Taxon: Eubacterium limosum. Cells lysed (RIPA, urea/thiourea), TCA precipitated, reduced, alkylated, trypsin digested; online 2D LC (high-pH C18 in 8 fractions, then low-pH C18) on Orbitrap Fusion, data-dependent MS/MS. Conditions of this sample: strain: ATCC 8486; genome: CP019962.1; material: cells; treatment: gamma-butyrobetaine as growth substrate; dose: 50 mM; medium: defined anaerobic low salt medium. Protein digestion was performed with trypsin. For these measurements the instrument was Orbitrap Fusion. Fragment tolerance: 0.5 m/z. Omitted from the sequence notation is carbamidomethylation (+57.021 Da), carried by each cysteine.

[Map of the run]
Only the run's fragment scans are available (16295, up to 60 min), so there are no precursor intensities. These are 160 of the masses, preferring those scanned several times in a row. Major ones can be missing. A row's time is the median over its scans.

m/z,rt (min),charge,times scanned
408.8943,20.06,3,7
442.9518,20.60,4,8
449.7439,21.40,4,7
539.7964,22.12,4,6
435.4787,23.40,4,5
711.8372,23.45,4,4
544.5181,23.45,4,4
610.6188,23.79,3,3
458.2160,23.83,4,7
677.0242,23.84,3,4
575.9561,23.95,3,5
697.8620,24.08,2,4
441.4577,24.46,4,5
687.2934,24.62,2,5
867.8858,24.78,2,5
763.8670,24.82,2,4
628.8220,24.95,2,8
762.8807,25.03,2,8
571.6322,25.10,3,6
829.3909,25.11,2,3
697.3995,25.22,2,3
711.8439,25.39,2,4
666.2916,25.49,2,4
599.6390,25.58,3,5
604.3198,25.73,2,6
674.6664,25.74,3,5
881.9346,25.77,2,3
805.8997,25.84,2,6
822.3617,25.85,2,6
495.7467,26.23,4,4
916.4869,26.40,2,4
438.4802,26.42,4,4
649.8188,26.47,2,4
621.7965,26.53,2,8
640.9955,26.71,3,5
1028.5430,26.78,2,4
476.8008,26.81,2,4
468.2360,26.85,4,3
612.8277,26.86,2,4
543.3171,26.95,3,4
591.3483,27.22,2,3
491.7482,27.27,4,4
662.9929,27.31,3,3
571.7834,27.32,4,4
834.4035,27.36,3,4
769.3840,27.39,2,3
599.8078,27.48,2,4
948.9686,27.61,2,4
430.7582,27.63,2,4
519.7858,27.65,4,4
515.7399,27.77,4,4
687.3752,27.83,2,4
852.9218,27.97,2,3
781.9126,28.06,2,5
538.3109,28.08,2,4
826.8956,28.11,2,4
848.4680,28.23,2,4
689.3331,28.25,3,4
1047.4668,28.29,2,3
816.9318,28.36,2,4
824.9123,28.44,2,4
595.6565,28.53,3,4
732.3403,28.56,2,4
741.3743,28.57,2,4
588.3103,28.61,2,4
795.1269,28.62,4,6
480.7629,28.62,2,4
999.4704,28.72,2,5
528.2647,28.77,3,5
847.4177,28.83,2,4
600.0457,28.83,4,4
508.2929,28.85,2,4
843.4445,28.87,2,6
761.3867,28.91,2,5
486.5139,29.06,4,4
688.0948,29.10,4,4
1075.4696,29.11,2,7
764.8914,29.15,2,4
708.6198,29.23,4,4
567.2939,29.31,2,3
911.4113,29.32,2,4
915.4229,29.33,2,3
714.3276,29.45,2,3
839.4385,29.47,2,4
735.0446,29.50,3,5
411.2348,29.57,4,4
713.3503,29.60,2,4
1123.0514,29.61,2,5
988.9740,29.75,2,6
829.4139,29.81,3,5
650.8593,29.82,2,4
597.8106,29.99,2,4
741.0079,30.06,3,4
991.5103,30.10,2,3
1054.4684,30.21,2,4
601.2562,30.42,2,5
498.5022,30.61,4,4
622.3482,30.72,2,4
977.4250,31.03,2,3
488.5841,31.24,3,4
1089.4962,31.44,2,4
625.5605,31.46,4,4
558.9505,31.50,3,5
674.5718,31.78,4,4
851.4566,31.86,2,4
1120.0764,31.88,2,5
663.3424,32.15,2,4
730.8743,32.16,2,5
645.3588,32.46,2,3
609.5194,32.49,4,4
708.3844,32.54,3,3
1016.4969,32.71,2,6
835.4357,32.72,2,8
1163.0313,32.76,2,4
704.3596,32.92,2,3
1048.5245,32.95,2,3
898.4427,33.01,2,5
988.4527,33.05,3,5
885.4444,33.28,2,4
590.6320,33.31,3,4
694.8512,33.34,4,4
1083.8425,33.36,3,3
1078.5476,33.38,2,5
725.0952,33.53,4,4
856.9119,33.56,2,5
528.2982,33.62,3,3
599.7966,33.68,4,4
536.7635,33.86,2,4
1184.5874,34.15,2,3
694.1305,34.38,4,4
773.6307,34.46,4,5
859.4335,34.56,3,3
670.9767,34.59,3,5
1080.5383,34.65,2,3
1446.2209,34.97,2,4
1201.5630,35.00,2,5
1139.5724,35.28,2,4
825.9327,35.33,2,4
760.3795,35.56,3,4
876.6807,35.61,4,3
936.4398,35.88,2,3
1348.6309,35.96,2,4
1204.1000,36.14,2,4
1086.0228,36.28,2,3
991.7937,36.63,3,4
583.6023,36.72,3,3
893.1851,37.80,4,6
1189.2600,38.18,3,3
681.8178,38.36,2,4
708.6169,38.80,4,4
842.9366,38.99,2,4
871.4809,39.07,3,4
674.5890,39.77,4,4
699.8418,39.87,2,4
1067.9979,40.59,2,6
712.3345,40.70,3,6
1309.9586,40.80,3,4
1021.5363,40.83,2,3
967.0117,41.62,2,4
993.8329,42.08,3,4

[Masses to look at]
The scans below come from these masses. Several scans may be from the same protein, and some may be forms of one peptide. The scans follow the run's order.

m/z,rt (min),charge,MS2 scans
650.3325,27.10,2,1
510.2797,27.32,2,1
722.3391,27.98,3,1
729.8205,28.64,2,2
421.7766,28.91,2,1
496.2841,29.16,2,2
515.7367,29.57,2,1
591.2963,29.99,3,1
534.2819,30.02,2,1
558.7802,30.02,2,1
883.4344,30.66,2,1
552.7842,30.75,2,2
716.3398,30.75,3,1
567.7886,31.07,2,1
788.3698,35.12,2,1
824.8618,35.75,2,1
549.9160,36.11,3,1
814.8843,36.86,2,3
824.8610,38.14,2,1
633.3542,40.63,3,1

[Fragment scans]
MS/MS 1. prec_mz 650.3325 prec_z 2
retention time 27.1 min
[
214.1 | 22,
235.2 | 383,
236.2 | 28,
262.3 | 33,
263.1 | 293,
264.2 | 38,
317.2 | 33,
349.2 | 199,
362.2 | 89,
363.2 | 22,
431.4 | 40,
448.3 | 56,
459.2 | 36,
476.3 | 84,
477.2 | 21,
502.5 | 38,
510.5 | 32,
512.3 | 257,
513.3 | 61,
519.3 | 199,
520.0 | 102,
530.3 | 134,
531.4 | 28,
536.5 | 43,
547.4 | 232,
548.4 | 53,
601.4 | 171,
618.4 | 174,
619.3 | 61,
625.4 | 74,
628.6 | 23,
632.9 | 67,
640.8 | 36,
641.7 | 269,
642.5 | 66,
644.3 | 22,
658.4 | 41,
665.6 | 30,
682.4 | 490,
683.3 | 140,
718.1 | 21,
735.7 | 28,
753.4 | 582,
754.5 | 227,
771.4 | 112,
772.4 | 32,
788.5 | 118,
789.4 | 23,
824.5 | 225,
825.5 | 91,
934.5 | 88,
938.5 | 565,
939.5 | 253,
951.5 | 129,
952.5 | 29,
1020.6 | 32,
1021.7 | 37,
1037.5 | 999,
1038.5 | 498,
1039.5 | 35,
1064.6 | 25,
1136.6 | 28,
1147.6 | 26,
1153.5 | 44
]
Matched peaks: y2 +DK = 262.3, y3 +S = 349.2, y4 +Y = 512.3, y5 +L = 625.4, y6 +G = 682.4, y7 +A = 753.4, y8 +A = 824.5, y9 +N = 938.5, y10 +V = 1037.5, b2 +YV = 263.1, b3 +V = 362.2, b4 +N = 476.3, b5 +A = 547.4, b6 +A = 618.4, b8 +GL = 788.5, b9 +Y = 951.5, b11 +SD = 1153.5, b4-NH3 = 459.2, b5-NH3 = 530.3, b6-NH3 = 601.4, b7-NH3 = 658.4, b8-NH3 = 771.4, b9-NH3 = 934.5, b10-NH3 = 1021.7, a2 = 235.2, a4 = 448.3, a5 or y10²⁺ = 519.3, b3 M+1 = 363.2, b4 M+1 = 477.2, y4 M+1 = 513.3, b5-NH3 M+1 = 531.4, b5 M+1 = 548.4, b6 M+1 = 619.3, y6 M+1 = 683.3, y7 M+1 = 754.5, b8-NH3 M+1 = 772.4, b8 M+1 = 789.4, y8 M+1 = 825.5, y9 M+1 = 939.5, b9 M+1 = 952.5
Peptide: YVVNAAGLYSDK - confident, 99%
Protein: FAD/NAD(P)-binding oxidoreductase (B2M23_01860, A0AAC9QRF2)

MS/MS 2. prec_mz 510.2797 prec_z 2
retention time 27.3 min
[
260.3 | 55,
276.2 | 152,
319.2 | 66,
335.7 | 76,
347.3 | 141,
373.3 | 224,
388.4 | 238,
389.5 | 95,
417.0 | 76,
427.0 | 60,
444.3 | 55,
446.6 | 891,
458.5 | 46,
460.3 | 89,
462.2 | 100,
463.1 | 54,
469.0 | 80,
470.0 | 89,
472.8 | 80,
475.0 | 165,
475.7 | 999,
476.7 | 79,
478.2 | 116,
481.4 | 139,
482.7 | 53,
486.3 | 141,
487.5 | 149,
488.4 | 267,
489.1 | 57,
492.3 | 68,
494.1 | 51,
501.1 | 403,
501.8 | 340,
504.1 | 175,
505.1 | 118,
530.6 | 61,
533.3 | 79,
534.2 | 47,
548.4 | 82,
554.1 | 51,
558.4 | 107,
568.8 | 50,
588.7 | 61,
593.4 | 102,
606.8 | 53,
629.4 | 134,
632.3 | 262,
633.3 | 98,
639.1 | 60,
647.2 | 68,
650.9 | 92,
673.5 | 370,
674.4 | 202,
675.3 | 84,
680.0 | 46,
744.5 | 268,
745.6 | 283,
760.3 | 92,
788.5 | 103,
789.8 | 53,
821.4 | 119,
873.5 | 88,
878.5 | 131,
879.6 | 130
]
Matched peaks: y2 +LK = 260.3, y3 +Q = 388.4, y4 +V = 487.5, y5 +A = 558.4, y6 +D = 673.5, y7 +A = 744.5, y8²⁺ +F = 446.6, b3 +GAF = 276.2, b4 +A = 347.3, b5 +D = 462.2, b6 +A = 533.3, b7 +V = 632.3, b9 +QL = 873.5, b5-H2O = 444.3, a4 = 319.2, precursor-H2O²⁺ = 501.1, b7 M+1 = 633.3, y6 M+1 = 674.4
Peptide: GAFADAVQLK - confident, 99%
Protein: Putative nitroreductase TM1586 domain-containing protein (B2M23_08865, A0AAC9QTR5)

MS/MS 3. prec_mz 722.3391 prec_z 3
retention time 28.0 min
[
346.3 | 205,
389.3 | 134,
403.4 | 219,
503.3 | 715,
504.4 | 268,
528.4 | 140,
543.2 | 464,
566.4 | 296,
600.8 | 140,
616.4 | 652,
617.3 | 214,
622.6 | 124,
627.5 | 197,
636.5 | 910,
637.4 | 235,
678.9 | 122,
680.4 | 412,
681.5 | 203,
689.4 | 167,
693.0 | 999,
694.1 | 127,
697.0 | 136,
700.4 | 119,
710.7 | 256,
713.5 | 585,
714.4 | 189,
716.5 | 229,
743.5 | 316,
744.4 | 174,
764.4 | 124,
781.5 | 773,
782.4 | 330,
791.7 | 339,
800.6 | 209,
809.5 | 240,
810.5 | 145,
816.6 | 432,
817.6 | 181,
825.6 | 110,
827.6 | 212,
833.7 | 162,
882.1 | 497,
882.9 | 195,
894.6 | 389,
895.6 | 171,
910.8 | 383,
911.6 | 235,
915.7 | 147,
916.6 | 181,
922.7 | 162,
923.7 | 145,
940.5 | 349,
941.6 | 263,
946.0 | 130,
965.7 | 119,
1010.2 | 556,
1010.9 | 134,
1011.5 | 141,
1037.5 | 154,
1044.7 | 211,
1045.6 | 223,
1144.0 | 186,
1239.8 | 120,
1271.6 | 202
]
Matched peaks: y3 +AQK = 346.3, y4 +G = 403.4, y5 +Y = 566.4, y6 +N = 680.4, y7 +T = 781.5, y8 +I = 894.6, y9 +A = 965.7, b9 = 1037.5, b11 +YA = 1271.6, b11²⁺ = 636.5, b12²⁺ +I = 693.0, b13²⁺ +T = 743.5, b14²⁺ +N = 800.6, b15²⁺ +Y = 882.1, b16²⁺ +G = 910.8, b17²⁺ +A = 946.0, b18²⁺ +Q = 1010.2, y7-NH3 = 764.4, b11-H2O²⁺ = 627.5, b10²⁺ or y11²⁺ = 600.8, precursor-H2O³⁺ = 716.5, y6 M+1 = 681.5, y7 M+1 = 782.4, y8 M+1 = 895.6
Peptide: SYEKDDLDAYAITNYGAQK - confident, 99%
Protein: Helix-turn-helix domain containing protein (B2M23_20245, A0AAC9W5E8)

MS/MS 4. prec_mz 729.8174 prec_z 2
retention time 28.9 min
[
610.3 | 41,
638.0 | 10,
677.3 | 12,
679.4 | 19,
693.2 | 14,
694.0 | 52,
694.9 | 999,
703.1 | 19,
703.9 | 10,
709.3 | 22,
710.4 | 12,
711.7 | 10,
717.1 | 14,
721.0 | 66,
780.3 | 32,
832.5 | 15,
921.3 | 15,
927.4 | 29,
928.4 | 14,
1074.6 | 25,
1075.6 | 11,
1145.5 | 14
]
Matched peaks: y4 = 610.3, y5 +V = 709.3, y6 +A = 780.3, y7 +F = 927.4, y8 +F = 1074.6, b6 = 679.4, precursor-H2O²⁺ = 721.0, y5 M+1 = 710.4, y7 M+1 = 928.4, y8 M+1 = 1075.6
Peptide: NAQAFFAVCCDR - fairly confident, 90%
Protein: Putative nitroreductase TM1586 domain-containing protein (B2M23_08865, A0AAC9QTR5)

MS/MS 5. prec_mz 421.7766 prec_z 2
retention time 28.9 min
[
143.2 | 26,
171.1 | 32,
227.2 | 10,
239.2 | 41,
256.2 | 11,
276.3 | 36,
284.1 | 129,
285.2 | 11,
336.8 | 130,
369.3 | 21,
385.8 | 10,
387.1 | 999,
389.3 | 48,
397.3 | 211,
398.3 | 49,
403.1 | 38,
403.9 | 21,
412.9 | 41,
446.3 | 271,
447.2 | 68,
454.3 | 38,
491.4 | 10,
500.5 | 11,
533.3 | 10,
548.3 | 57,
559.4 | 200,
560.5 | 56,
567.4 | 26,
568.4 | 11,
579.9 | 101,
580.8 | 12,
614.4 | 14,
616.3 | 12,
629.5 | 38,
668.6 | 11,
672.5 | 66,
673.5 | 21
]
Matched peaks: y2 +TR = 276.3, y3 +I = 389.3, y4 +G = 446.3, y5 +I = 559.4, y6 +I = 672.5, y6²⁺ = 336.8, b2 +GL = 171.1, b3 +I = 284.1, b4 +I = 397.3, b5 +G = 454.3, b6 +I = 567.4, a2 = 143.2, a4 = 369.3, precursor-H2O²⁺ = 412.9, b4 M+1 = 398.3, y4 M+1 = 447.2, y5 M+1 = 560.5, b6 M+1 = 568.4, y6 M+1 = 673.5
Peptide: GLIIGITR - confident, 99%
Protein: ATP:glycerol 3-phosphotransferase (glpK, A0AAC9QXP2)

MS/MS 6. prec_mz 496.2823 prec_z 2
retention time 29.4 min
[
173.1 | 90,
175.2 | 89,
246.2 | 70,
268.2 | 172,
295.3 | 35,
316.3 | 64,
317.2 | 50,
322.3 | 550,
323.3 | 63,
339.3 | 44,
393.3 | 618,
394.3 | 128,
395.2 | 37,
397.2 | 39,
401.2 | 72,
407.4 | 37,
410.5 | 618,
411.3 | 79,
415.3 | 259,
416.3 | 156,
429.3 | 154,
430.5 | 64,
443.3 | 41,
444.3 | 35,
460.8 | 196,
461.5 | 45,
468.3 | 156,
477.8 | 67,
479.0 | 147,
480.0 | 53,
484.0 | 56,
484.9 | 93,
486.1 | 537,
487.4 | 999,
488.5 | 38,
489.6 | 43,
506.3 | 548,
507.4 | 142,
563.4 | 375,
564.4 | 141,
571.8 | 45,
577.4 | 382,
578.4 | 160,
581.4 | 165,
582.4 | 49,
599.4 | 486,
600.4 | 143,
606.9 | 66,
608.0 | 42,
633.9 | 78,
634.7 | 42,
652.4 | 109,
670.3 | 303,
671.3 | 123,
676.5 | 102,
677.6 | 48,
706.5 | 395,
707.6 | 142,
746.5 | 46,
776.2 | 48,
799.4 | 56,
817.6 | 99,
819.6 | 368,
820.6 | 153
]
Matched peaks: y1 +R = 175.2, y2 +F = 322.3, y3 +A = 393.3, y4 +I = 506.3, y5 +A = 577.4, y6 +E = 706.5, y7 +L = 819.6, y7²⁺ = 410.5, y8²⁺ +T = 460.8, b2 +AT = 173.1, b4 +LE = 415.3, b6 +AI = 599.4, b7 +A = 670.3, b8 +F = 817.6, b3-H2O = 268.2, b4-H2O = 397.2, b5-H2O = 468.3, b6-H2O = 581.4, b7-H2O = 652.4, b8-H2O = 799.4, precursor-H2O²⁺ = 487.4, y3 M+1 = 394.3, y4 M+1 = 507.4, y5 M+1 = 578.4, b6-H2O M+1 = 582.4, b6 M+1 = 600.4, b7 M+1 = 671.3, y6 M+1 = 707.6, y7 M+1 = 820.6
Peptide: ATLEAIAFR - confident, 99%
Protein: ATP:glycerol 3-phosphotransferase (glpK, A0AAC9QXP2)

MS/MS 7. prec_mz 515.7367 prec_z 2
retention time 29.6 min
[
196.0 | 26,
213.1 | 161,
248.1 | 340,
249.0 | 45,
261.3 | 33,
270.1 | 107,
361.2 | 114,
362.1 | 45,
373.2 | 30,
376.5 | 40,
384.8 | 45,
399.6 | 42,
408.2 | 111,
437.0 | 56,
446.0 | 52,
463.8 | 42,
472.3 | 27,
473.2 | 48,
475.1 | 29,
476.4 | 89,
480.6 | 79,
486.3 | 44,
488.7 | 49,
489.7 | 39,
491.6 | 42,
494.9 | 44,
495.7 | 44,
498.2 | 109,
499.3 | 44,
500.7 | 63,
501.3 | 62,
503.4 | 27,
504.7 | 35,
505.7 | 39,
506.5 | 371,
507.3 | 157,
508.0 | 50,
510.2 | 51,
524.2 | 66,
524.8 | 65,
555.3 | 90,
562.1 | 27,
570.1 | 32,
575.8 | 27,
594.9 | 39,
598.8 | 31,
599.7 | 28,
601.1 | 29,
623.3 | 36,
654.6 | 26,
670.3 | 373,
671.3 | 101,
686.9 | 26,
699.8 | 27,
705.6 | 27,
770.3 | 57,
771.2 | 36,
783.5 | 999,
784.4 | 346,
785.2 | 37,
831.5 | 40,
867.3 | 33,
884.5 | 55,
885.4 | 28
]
Matched peaks: y2 +NK = 261.3, y3 +F = 408.2, y4 +F = 555.3, y5 +D = 670.3, y6 +L = 783.5, b2 +SC = 248.1, b3 +L = 361.2, b4 +D = 476.4, b5 +F = 623.3, b6 +F = 770.3, b7 +N = 884.5, b7-NH3 = 867.3, precursor-H2O²⁺ = 506.5, y5 M+1 = 671.3, b6 M+1 = 771.2, y6 M+1 = 784.4, b7 M+1 = 885.4
Peptide: SCLDFFNK - confident, 99%
Protein: Helix-turn-helix domain containing protein (B2M23_20245, A0AAC9W5E8)

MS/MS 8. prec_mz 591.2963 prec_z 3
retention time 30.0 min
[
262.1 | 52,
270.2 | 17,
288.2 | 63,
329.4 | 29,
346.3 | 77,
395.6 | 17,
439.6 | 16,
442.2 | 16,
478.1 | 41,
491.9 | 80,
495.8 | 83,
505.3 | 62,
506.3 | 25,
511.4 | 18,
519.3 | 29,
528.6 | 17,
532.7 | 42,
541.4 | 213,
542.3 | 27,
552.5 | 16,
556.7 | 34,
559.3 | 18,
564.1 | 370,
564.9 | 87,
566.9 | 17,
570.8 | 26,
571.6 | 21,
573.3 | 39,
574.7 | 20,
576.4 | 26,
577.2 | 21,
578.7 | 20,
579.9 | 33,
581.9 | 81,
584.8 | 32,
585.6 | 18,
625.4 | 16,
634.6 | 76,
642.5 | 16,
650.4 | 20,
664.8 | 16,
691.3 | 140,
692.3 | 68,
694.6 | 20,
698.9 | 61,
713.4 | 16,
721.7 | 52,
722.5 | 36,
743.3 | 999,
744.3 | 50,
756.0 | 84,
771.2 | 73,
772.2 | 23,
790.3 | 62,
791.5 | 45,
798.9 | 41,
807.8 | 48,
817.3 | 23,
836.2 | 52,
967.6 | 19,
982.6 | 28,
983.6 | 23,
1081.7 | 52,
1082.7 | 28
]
Matched peaks: y2 +SR = 262.1, y4 +QD = 505.3, y5 +W = 691.3, y11²⁺ = 694.6, y12²⁺ +P = 743.3, y12³⁺ = 495.8, y14²⁺ +GE = 836.2, b3 +TGE = 288.2, b9 = 982.6, b9²⁺ = 491.9, b10 +V = 1081.7, b10²⁺ = 541.4, b13²⁺ +WQD = 756.0, y4 M+1 = 506.3, y5 M+1 = 692.3, b10 M+1 = 1082.7
Peptide: TGEPLYHALVWQDSR - confident, 99%
Protein: ATP:glycerol 3-phosphotransferase (glpK, A0AAC9QXP2)

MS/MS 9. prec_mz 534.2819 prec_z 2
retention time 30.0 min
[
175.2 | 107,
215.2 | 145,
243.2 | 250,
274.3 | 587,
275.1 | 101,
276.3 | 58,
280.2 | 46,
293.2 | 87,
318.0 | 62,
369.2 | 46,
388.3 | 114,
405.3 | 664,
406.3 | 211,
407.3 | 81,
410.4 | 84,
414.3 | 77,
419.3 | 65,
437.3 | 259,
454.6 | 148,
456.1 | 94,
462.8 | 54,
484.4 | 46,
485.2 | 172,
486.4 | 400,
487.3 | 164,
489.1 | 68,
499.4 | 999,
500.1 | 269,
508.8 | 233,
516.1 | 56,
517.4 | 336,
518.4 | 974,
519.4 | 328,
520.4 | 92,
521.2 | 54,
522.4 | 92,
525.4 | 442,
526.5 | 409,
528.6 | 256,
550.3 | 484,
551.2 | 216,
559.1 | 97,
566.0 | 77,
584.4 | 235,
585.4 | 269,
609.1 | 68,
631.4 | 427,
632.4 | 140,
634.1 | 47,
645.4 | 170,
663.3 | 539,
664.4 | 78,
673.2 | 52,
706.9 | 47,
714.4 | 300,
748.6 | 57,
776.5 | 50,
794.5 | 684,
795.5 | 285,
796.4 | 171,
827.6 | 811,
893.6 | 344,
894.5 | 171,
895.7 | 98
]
Matched peaks: y1 +R = 175.2, y3 +MV = 405.3, y4 +L = 518.4, y5 +L = 631.4, b4 = 437.3, b5 +L = 550.3, b6 +L = 663.3, b8 +MV = 893.6, y3-NH3 = 388.3, b4-H2O = 419.3, b6-H2O = 645.4, y2 or b3 = 274.3, y6 or b7 = 794.5, precursor-H2O²⁺ = 525.4, y3 M+1 = 406.3, y4 M+1 = 519.4, b5 M+1 = 551.2, y5 M+1 = 632.4, b6 M+1 = 664.4, b8 M+1 = 894.5
Peptide: SGEYLLMVR - confident, 99%
Protein: FAD/NAD(P)-binding oxidoreductase (B2M23_01860, A0AAC9QRF2)

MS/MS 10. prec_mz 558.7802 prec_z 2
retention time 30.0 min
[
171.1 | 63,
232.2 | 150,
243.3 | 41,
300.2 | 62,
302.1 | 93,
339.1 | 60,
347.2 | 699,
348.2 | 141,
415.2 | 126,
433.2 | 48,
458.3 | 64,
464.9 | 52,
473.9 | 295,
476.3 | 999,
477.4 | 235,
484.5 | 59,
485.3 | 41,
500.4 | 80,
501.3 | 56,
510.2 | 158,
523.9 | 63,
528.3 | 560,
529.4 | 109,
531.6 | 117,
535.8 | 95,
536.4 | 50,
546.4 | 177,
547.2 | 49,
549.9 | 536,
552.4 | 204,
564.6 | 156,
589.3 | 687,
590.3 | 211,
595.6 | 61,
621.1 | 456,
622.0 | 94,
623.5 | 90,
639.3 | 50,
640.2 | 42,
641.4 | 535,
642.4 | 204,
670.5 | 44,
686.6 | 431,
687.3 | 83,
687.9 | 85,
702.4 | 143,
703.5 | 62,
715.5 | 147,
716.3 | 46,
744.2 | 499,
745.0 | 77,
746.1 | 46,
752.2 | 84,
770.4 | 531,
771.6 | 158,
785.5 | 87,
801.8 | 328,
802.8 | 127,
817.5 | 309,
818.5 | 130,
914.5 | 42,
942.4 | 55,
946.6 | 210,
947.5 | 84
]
Matched peaks: y2 +GR = 232.2, y3 +N(+0.98) = 347.2, y4 +E = 476.3, y5 +L = 589.3, y6 +L = 702.4, y7 +D = 817.5, y8 +E = 946.6, y8²⁺ = 473.9, b2 +GL = 171.1, b3 +E = 300.2, b4 +D = 415.2, b5 +L = 528.3, b6 +L = 641.4, b7 +E = 770.4, b9 +N(+0.98)G = 942.4, y4-H2O = 458.3, b5-H2O = 510.2, b6-H2O = 623.5, a9 = 914.5, precursor-H2O²⁺ = 549.9, y4 M+1 = 477.4, b5 M+1 = 529.4, y5 M+1 = 590.3, b6 M+1 = 642.4, y6 M+1 = 703.5, b7 M+1 = 771.6, y7 M+1 = 818.5, y8 M+1 = 947.5
Peptide: GLEDLLEN(+0.98)GR - confident, 98%
Protein: FAD/NAD(P)-binding oxidoreductase (B2M23_01860, A0AAC9QRF2)

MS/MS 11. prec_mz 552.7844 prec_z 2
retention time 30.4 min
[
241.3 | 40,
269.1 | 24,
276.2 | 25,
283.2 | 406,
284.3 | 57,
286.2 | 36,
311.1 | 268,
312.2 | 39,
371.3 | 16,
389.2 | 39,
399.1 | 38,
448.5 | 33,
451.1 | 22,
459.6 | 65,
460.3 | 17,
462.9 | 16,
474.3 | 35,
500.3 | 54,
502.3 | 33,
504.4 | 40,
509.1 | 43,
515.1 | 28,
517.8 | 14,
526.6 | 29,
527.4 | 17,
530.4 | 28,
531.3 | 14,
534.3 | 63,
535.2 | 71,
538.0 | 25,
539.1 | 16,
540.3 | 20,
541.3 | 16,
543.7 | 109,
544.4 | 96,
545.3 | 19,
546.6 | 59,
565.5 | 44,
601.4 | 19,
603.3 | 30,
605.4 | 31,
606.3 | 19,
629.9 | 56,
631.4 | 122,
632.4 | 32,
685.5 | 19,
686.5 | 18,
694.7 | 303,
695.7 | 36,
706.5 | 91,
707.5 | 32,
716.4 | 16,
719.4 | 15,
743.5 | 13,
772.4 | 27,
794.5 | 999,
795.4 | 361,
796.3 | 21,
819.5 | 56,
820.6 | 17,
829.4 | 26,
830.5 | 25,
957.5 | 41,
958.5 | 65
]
Matched peaks: y2 +EK = 276.2, y3 +L = 389.2, y4 +I = 502.3, y5 +E = 631.4, y6 +Y = 794.5, y7 +Y = 957.5, b2 +FY = 311.1, b3 +Y = 474.3, b4 +E = 603.3, b6 +IL = 829.4, b7 +E = 958.5, a2 = 283.2, precursor-H2O²⁺ = 543.7, y5 M+1 = 632.4, y6 M+1 = 795.4
Peptide: FYYEILEK - fairly confident, 95%
Protein: Helix-turn-helix domain containing protein (B2M23_20245, A0AAC9W5E8)

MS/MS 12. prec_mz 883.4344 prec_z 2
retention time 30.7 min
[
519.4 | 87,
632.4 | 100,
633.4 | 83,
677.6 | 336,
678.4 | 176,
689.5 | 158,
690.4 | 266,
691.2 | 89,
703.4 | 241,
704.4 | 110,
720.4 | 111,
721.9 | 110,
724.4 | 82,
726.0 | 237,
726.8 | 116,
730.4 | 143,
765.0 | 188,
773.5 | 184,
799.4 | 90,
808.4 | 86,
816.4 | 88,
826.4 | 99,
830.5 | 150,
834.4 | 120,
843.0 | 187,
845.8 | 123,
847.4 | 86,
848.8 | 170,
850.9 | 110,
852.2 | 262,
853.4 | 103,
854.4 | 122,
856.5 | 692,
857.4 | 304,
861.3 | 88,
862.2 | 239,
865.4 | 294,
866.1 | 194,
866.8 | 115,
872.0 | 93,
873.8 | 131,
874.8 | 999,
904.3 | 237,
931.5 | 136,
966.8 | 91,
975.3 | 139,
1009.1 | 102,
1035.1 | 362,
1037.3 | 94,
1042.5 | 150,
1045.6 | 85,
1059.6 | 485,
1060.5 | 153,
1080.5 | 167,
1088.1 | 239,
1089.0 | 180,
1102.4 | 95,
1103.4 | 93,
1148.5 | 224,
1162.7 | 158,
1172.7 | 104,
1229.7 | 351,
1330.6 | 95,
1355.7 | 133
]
Matched peaks: y6 = 632.4, y7 +A = 703.4, y8 +I = 816.4, y9 +D = 931.5, y10 +Q = 1059.6, y11 +I = 1172.7, y12 +G = 1229.7, y13 +T = 1330.6, y15²⁺ +TN = 773.5, b5-H2O = 519.4, b7-H2O = 689.5, b7-NH3 = 690.4, b10-H2O = 1045.6, precursor-H2O²⁺ = 874.8, b7-NH3 M+1 = 691.2, y7 M+1 = 704.4, y10 M+1 = 1060.5
Peptide: GYTNTGIQDIAEEAGVK - confident, 99%
Protein: Helix-turn-helix domain containing protein (B2M23_20245, A0AAC9W5E8)

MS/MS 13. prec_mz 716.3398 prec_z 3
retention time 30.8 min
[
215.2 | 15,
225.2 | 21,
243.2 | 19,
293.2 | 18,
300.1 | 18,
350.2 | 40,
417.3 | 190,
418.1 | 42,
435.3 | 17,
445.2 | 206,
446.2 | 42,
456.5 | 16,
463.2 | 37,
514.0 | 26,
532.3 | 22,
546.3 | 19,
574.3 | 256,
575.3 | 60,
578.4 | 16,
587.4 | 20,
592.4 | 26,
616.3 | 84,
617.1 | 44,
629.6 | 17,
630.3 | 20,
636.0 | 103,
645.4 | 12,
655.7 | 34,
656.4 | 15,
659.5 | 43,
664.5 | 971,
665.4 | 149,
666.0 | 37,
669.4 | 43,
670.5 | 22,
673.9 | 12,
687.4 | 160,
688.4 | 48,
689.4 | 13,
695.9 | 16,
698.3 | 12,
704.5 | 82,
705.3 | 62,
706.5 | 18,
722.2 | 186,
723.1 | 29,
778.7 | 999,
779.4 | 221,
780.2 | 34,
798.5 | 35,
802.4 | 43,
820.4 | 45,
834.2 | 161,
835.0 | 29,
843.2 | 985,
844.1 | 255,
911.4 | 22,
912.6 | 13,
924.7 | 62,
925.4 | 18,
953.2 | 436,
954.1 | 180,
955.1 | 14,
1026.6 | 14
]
Matched peaks: y4 = 445.2, y5 +S = 532.3, y6 +H = 669.4, y7 +E = 798.5, y8 +I = 911.4, y9²⁺ +D = 514.0, y10²⁺ +F = 587.4, y12²⁺ +PG = 664.5, y13²⁺ +D = 722.2, y14²⁺ +I = 778.7, y15²⁺ +E = 843.2, y16²⁺ +Y = 924.7, y17²⁺ +G = 953.2, y17³⁺ = 636.0, b4 = 463.2, b5 +E = 592.4, b7 +ID = 820.4, b2-H2O = 225.2, b5-H2O = 574.3, b6-H2O = 687.4, b7-H2O = 802.4, y15-H2O²⁺ or y15-NH3²⁺ = 834.2, y4 M+1 = 446.2, b5-H2O M+1 = 575.3, y6 M+1 = 670.5, b6-H2O M+1 = 688.4, y8 M+1 = 912.6
Peptide: ELGYEIDPGFDIEHSGVNR - confident, 99%
Protein: FAD/NAD(P)-binding oxidoreductase (B2M23_01860, A0AAC9QRF2)

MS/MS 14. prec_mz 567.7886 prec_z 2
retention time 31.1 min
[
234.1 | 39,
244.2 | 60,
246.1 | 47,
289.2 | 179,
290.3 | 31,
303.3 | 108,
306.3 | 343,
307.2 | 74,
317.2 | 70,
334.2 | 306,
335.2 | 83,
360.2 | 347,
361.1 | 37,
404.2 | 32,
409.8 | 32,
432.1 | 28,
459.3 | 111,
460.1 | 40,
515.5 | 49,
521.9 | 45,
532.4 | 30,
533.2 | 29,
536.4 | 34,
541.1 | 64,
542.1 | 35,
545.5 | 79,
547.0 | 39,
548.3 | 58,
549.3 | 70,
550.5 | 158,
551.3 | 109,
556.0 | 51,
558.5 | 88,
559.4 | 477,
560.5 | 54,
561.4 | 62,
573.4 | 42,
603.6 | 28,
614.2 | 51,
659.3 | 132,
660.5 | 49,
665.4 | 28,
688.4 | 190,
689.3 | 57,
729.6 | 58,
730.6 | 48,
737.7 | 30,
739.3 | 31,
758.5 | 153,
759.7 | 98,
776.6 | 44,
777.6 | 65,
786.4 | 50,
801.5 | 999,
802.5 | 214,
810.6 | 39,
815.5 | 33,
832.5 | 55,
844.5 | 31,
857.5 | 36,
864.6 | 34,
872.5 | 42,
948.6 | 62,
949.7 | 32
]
Matched peaks: y2 +AR = 246.1, y3 +G = 303.3, y4 +G = 360.2, y5 +V = 459.3, y6 +N = 573.4, y7 +D = 688.4, y8 +L = 801.5, y9 +F = 948.6, b2 +WF = 334.2, b7 = 832.5, b5-NH3 = 659.3, b6-NH3 = 758.5, b7-NH3 = 815.5, b8-NH3 = 872.5, a2 = 306.3, y4 M+1 = 361.1, y5 M+1 = 460.1, y7 M+1 = 689.3, y8 M+1 = 802.5, y9 M+1 = 949.7
Peptide: WFLDNVGGAR - confident, 99%
Protein: ATP:glycerol 3-phosphotransferase (glpK, A0AAC9QXP2)

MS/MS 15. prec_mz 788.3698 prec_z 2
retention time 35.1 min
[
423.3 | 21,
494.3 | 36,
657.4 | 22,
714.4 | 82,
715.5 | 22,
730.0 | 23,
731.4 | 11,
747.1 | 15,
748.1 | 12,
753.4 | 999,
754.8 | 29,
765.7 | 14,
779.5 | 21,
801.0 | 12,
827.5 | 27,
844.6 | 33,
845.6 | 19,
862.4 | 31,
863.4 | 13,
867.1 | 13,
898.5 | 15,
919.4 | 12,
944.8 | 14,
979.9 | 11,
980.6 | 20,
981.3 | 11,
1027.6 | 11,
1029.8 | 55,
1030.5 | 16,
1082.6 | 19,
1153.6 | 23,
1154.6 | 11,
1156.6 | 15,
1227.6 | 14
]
Matched peaks: y3 +FEK = 423.3, y4 +A = 494.3, y5 +Y = 657.4, y6 +G = 714.4, y7 +L = 827.5, b8 = 862.4, b9 +G = 919.4, b11 +YA = 1153.6, precursor-H2O²⁺ = 779.5, y6 M+1 = 715.5, b8 M+1 = 863.4, b11 M+1 = 1154.6
Peptide: SNFAEEALGYAFEK - confident, 99%
Protein: Putative nitroreductase TM1586 domain-containing protein (B2M23_08865, A0AAC9QTR5)

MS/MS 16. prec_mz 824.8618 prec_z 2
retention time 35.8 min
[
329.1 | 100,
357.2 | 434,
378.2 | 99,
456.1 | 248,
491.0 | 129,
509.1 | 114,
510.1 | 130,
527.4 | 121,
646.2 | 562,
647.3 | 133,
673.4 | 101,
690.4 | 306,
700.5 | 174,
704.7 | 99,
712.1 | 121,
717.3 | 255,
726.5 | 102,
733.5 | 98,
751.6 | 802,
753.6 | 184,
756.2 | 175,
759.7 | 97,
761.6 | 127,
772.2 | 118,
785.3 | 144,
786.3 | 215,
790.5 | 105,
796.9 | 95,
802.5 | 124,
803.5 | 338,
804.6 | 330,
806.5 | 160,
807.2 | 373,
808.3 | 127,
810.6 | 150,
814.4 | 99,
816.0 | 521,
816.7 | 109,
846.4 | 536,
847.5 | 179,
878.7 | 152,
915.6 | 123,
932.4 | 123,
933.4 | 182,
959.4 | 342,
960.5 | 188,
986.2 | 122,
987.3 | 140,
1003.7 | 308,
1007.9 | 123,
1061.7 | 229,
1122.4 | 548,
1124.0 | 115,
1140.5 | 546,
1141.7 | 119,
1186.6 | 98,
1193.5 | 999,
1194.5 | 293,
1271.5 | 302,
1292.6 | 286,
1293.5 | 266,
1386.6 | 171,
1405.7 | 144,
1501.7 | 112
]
Matched peaks: y3 +N(+0.98)DE = 378.2, y4 +M = 509.1, y5 +H = 646.2, y6 +A = 717.3, y7 +E = 846.4, y8 +I = 959.4, y9 +Y = 1122.4, y10 +A = 1193.5, y11 +V = 1292.6, y12 +I = 1405.7, b3 +NEI = 357.2, b5 +VA = 527.4, b6 +Y = 690.4, b7 +I = 803.5, b8 +E = 932.4, b9 +A = 1003.7, b10 +H = 1140.5, b11 +M = 1271.5, b12 +N(+0.98) = 1386.6, b13 +D = 1501.7, b13²⁺ = 751.6, b6-NH3 = 673.4, precursor-H2O²⁺ = 816.0, y5 M+1 = 647.3, y7 M+1 = 847.5, y8 M+1 = 960.5, b10 M+1 = 1141.7, y10 M+1 = 1194.5, y11 M+1 = 1293.5
Peptide: NEIVAYIEAHMN(+0.98)DE - confident, 98%
Protein: FAD/NAD(P)-binding oxidoreductase (B2M23_01860, A0AAC9QRF2)

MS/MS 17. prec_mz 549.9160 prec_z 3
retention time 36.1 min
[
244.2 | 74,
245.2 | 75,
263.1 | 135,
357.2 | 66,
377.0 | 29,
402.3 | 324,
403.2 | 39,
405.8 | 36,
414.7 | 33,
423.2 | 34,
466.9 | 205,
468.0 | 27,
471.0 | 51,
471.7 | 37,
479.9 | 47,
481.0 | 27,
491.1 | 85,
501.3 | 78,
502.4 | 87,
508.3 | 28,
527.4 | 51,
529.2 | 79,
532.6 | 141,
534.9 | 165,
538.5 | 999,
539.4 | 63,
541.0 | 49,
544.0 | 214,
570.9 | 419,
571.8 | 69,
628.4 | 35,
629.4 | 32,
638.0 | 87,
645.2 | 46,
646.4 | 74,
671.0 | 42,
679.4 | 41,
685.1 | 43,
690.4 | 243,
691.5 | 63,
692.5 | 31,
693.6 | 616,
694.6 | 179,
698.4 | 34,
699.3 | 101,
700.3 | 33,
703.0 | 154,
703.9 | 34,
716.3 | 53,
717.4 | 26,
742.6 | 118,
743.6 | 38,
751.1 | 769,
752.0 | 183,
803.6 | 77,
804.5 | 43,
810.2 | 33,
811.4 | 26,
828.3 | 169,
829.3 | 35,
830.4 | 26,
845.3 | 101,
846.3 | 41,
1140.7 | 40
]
Relative to scan 16, the neutral mass is about 0.98 Da lighter. The peaks in common include that scan's b3, b5, b6, b7, b10 and b13²⁺.
Matched peaks: y2 +DE = 263.1, y3 +N = 377.0, y4 +M = 508.3, y5 +H = 645.2, y6 +A = 716.3, y7 +E = 845.3, y7²⁺ = 423.2, y8²⁺ +I = 479.9, y11²⁺ +VAY = 646.4, y12²⁺ +I = 703.0, b2 +NE = 244.2, b3 +I = 357.2, b5 +VA = 527.4, b6 +Y = 690.4, b7 +I = 803.6, b7²⁺ = 402.3, b8²⁺ +E = 466.9, b9²⁺ +A = 502.4, b10 +H = 1140.7, b10²⁺ = 570.9, b12²⁺ +MN = 693.6, b13²⁺ +D = 751.1, y2-H2O = 245.2, y4-NH3 = 491.1, y6-NH3 = 699.3, y7-NH3 = 828.3, precursor-H2O³⁺ = 544.0, b6 M+1 = 691.5, y6-NH3 M+1 = 700.3, y6 M+1 = 717.4, b7 M+1 = 804.5, y7-NH3 M+1 = 829.3, y7 M+1 = 846.3
Peptide: NEIVAYIEAHMNDE - confident, 99%
Protein: FAD/NAD(P)-binding oxidoreductase (B2M23_01860, A0AAC9QRF2)

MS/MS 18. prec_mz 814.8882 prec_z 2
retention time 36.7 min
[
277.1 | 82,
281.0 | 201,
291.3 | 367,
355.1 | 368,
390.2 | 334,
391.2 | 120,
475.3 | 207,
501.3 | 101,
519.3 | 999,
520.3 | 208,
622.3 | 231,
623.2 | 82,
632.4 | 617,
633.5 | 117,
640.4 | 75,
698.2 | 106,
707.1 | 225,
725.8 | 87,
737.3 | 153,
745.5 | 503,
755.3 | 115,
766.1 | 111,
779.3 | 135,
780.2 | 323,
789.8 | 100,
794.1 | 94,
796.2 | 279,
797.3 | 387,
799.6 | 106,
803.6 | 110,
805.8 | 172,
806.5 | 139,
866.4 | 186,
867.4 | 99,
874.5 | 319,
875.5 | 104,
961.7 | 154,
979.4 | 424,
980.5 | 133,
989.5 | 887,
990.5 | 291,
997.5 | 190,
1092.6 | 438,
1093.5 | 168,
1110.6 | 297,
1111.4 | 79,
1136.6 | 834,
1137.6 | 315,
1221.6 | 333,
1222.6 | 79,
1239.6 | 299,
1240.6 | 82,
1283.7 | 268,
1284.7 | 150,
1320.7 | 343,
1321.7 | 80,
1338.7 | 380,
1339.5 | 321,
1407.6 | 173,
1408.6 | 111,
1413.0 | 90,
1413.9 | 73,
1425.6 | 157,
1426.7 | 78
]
Matched peaks: y3 +SGK = 291.3, y4 +V = 390.2, y5 +E = 519.3, y6 +L = 632.4, y7 +L = 745.5, y8 +E = 874.5, y9 +D = 989.5, y10 +F = 1136.6, y11 +F = 1283.7, y12²⁺ +E = 707.1, b5 = 640.4, b6 +D = 755.3, b8 +EL = 997.5, b9 +L = 1110.6, b10 +E = 1239.6, b11 +V = 1338.7, b12 +S = 1425.6, y5-H2O = 501.3, b4-H2O = 475.3, b5-H2O = 622.3, b6-H2O = 737.3, b7-H2O = 866.4, b8-H2O = 979.4, b9-H2O = 1092.6, b10-H2O = 1221.6, b11-H2O = 1320.7, b12-H2O = 1407.6, precursor-H2O²⁺ = 805.8, y4 M+1 = 391.2, y5 M+1 = 520.3, b5-H2O M+1 = 623.2, y6 M+1 = 633.5, b7-H2O M+1 = 867.4, y8 M+1 = 875.5, b8-H2O M+1 = 980.5, y9 M+1 = 990.5, b9-H2O M+1 = 1093.5, b9 M+1 = 1111.4, y10 M+1 = 1137.6, b10 M+1 = 1240.6, y11 M+1 = 1284.7, b11-H2O M+1 = 1321.7, b11 M+1 = 1339.5, b12-H2O M+1 = 1408.6, b12 M+1 = 1426.7
Peptide: ESEFFDELLEVSGK - confident, 99%
Protein: ATP:glycerol 3-phosphotransferase (glpK, A0AAC9QXP2)

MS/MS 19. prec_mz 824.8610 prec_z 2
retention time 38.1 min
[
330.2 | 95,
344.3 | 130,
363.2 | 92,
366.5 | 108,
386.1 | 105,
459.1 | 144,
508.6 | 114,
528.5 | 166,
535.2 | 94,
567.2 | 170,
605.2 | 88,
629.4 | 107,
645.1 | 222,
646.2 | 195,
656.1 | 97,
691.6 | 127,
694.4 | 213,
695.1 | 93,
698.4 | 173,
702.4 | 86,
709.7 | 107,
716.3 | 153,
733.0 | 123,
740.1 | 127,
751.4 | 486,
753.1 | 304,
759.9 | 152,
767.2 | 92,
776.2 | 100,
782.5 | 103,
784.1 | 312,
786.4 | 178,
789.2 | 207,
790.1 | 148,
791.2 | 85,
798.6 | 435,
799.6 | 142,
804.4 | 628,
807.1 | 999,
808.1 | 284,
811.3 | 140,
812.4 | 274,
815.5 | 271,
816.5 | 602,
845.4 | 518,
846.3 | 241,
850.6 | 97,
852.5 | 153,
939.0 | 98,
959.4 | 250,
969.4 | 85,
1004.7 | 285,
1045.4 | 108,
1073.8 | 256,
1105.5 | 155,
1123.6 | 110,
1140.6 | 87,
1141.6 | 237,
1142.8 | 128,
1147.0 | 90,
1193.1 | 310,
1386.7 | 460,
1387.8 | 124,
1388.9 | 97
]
Relative to scan 17, this peptide measures about 0.98 Da heavier. Recurring here: scan 17's b13²⁺, y5, y6 and y7.
Matched peaks: y5 = 645.1, y6 +A = 716.3, y7 +E = 845.4, b7 = 804.4, b9 +EA = 1004.7, b10 +H = 1141.6, b12 +MN = 1386.7, b13²⁺ +D = 751.4, b7-H2O = 786.4, b10-H2O = 1123.6, a3 = 330.2, y7 M+1 = 846.3, b12 M+1 = 1387.8
Peptide: N(+0.98)EIVAYIEAHMNDE - confident, 98%
Protein: FAD/NAD(P)-binding oxidoreductase (B2M23_01860, A0AAC9QRF2)

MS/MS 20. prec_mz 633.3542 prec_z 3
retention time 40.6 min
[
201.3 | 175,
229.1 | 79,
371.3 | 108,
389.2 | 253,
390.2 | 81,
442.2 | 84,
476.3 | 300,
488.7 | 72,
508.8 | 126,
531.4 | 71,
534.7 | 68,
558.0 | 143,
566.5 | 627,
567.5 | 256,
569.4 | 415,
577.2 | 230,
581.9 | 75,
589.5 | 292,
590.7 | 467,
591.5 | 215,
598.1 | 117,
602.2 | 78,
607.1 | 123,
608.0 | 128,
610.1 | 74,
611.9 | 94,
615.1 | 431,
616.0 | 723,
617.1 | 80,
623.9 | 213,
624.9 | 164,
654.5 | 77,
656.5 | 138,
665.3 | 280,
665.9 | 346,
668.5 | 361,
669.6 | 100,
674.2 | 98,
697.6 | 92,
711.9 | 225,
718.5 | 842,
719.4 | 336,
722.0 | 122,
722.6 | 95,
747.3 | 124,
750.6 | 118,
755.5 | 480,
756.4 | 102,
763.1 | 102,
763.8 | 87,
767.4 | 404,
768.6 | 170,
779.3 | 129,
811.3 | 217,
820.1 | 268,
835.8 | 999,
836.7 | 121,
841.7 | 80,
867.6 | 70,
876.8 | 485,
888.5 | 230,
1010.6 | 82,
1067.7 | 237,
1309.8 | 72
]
Matched peaks: y3 +EIK = 389.2, y4 +S = 476.3, y5 +I = 589.5, y6 +E = 718.5, y8 +GI = 888.5, y9²⁺ +Q = 508.8, y10²⁺ +D = 566.5, y11²⁺ +V = 616.0, y12²⁺ +V = 665.3, y13²⁺ +I = 722.0, y14²⁺ +N = 779.3, y15²⁺ +L = 835.8, b2 +DI = 229.1, b5 +LNI = 569.4, b6 +V = 668.5, b7 +V = 767.4, b8²⁺ +D = 442.2, b9 +Q = 1010.6, b10 +G = 1067.7, b10²⁺ = 534.7, b11²⁺ +I = 590.7, b12 +E = 1309.8, b13²⁺ +I = 711.9, b14²⁺ +S = 755.5, b15²⁺ +E = 820.1, b16²⁺ +I = 876.8, y3-H2O = 371.3, y11-H2O²⁺ = 607.1, y12-H2O²⁺ = 656.5, b7-NH3 = 750.6, b11-H2O²⁺ = 581.9, b16-H2O²⁺ = 867.6, a2 = 201.3, y3 M+1 = 390.2, b6 M+1 = 669.6, y6 M+1 = 719.4
Peptide: DILNIVVDQGIEISEIK - confident, 99%
Protein: ATP:glycerol 3-phosphotransferase (glpK, A0AAC9QXP2)

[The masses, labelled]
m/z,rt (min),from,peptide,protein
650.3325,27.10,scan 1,YVVNAAGLYSDK,FAD/NAD(P)-binding oxidoreductase (A0AAC9QRF2)
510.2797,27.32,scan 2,GAFADAVQLK,Putative nitroreductase TM1586 domain-containing protein (A0AAC9QTR5)
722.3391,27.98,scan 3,SYEKDDLDAYAITNYGAQK,Helix-turn-helix domain containing protein (A0AAC9W5E8)
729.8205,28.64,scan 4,NAQAFFAVCCDR,Putative nitroreductase TM1586 domain-containing protein (A0AAC9QTR5)
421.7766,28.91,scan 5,GLIIGITR,glpK
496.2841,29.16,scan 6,ATLEAIAFR,glpK
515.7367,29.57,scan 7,SCLDFFNK,Helix-turn-helix domain containing protein (A0AAC9W5E8)
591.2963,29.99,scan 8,TGEPLYHALVWQDSR,glpK
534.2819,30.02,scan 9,SGEYLLMVR,FAD/NAD(P)-binding oxidoreductase (A0AAC9QRF2)
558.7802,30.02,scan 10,GLEDLLEN(+0.98)GR,FAD/NAD(P)-binding oxidoreductase (A0AAC9QRF2)
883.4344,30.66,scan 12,GYTNTGIQDIAEEAGVK,Helix-turn-helix domain containing protein (A0AAC9W5E8)
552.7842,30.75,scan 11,FYYEILEK,Helix-turn-helix domain containing protein (A0AAC9W5E8)
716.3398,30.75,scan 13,ELGYEIDPGFDIEHSGVNR,FAD/NAD(P)-binding oxidoreductase (A0AAC9QRF2)
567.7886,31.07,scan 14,WFLDNVGGAR,glpK
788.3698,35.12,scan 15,SNFAEEALGYAFEK,Putative nitroreductase TM1586 domain-containing protein (A0AAC9QTR5)
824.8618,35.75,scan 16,NEIVAYIEAHMN(+0.98)DE,FAD/NAD(P)-binding oxidoreductase (A0AAC9QRF2)
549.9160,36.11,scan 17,NEIVAYIEAHMNDE,FAD/NAD(P)-binding oxidoreductase (A0AAC9QRF2)
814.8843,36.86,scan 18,ESEFFDELLEVSGK,glpK
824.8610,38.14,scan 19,N(+0.98)EIVAYIEAHMNDE,FAD/NAD(P)-binding oxidoreductase (A0AAC9QRF2)
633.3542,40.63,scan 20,DILNIVVDQGIEISEIK,glpK

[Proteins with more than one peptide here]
- Scans 1, 9, 10, 13, 16, 17 and 19: 5 peptides of FAD/NAD(P)-binding oxidoreductase (B2M23_01860, A0AAC9QRF2). These scans cover residues 99-108, 196-207, 223-231, 454-472 and 476-489 of its 489 residues.
- Scans 2, 4 and 15: 3 peptides of Putative nitroreductase TM1586 domain-containing protein (B2M23_08865, A0AAC9QTR5). These scans cover residues 73-98 and 120-129 of its 275 residues.
- Scans 3, 7, 11 and 12: 4 peptides of Helix-turn-helix domain containing protein (B2M23_20245, A0AAC9W5E8). These scans cover residues 28-44, 108-115 and 132-158 of its 218 residues.
- Scans 5, 6, 8, 14, 18 and 20: 6 peptides of ATP:glycerol 3-phosphotransferase (glpK, A0AAC9QXP2). These scans cover residues 92-106, 116-129, 142-151, 358-365, 375-383 and 386-402 of its 493 residues.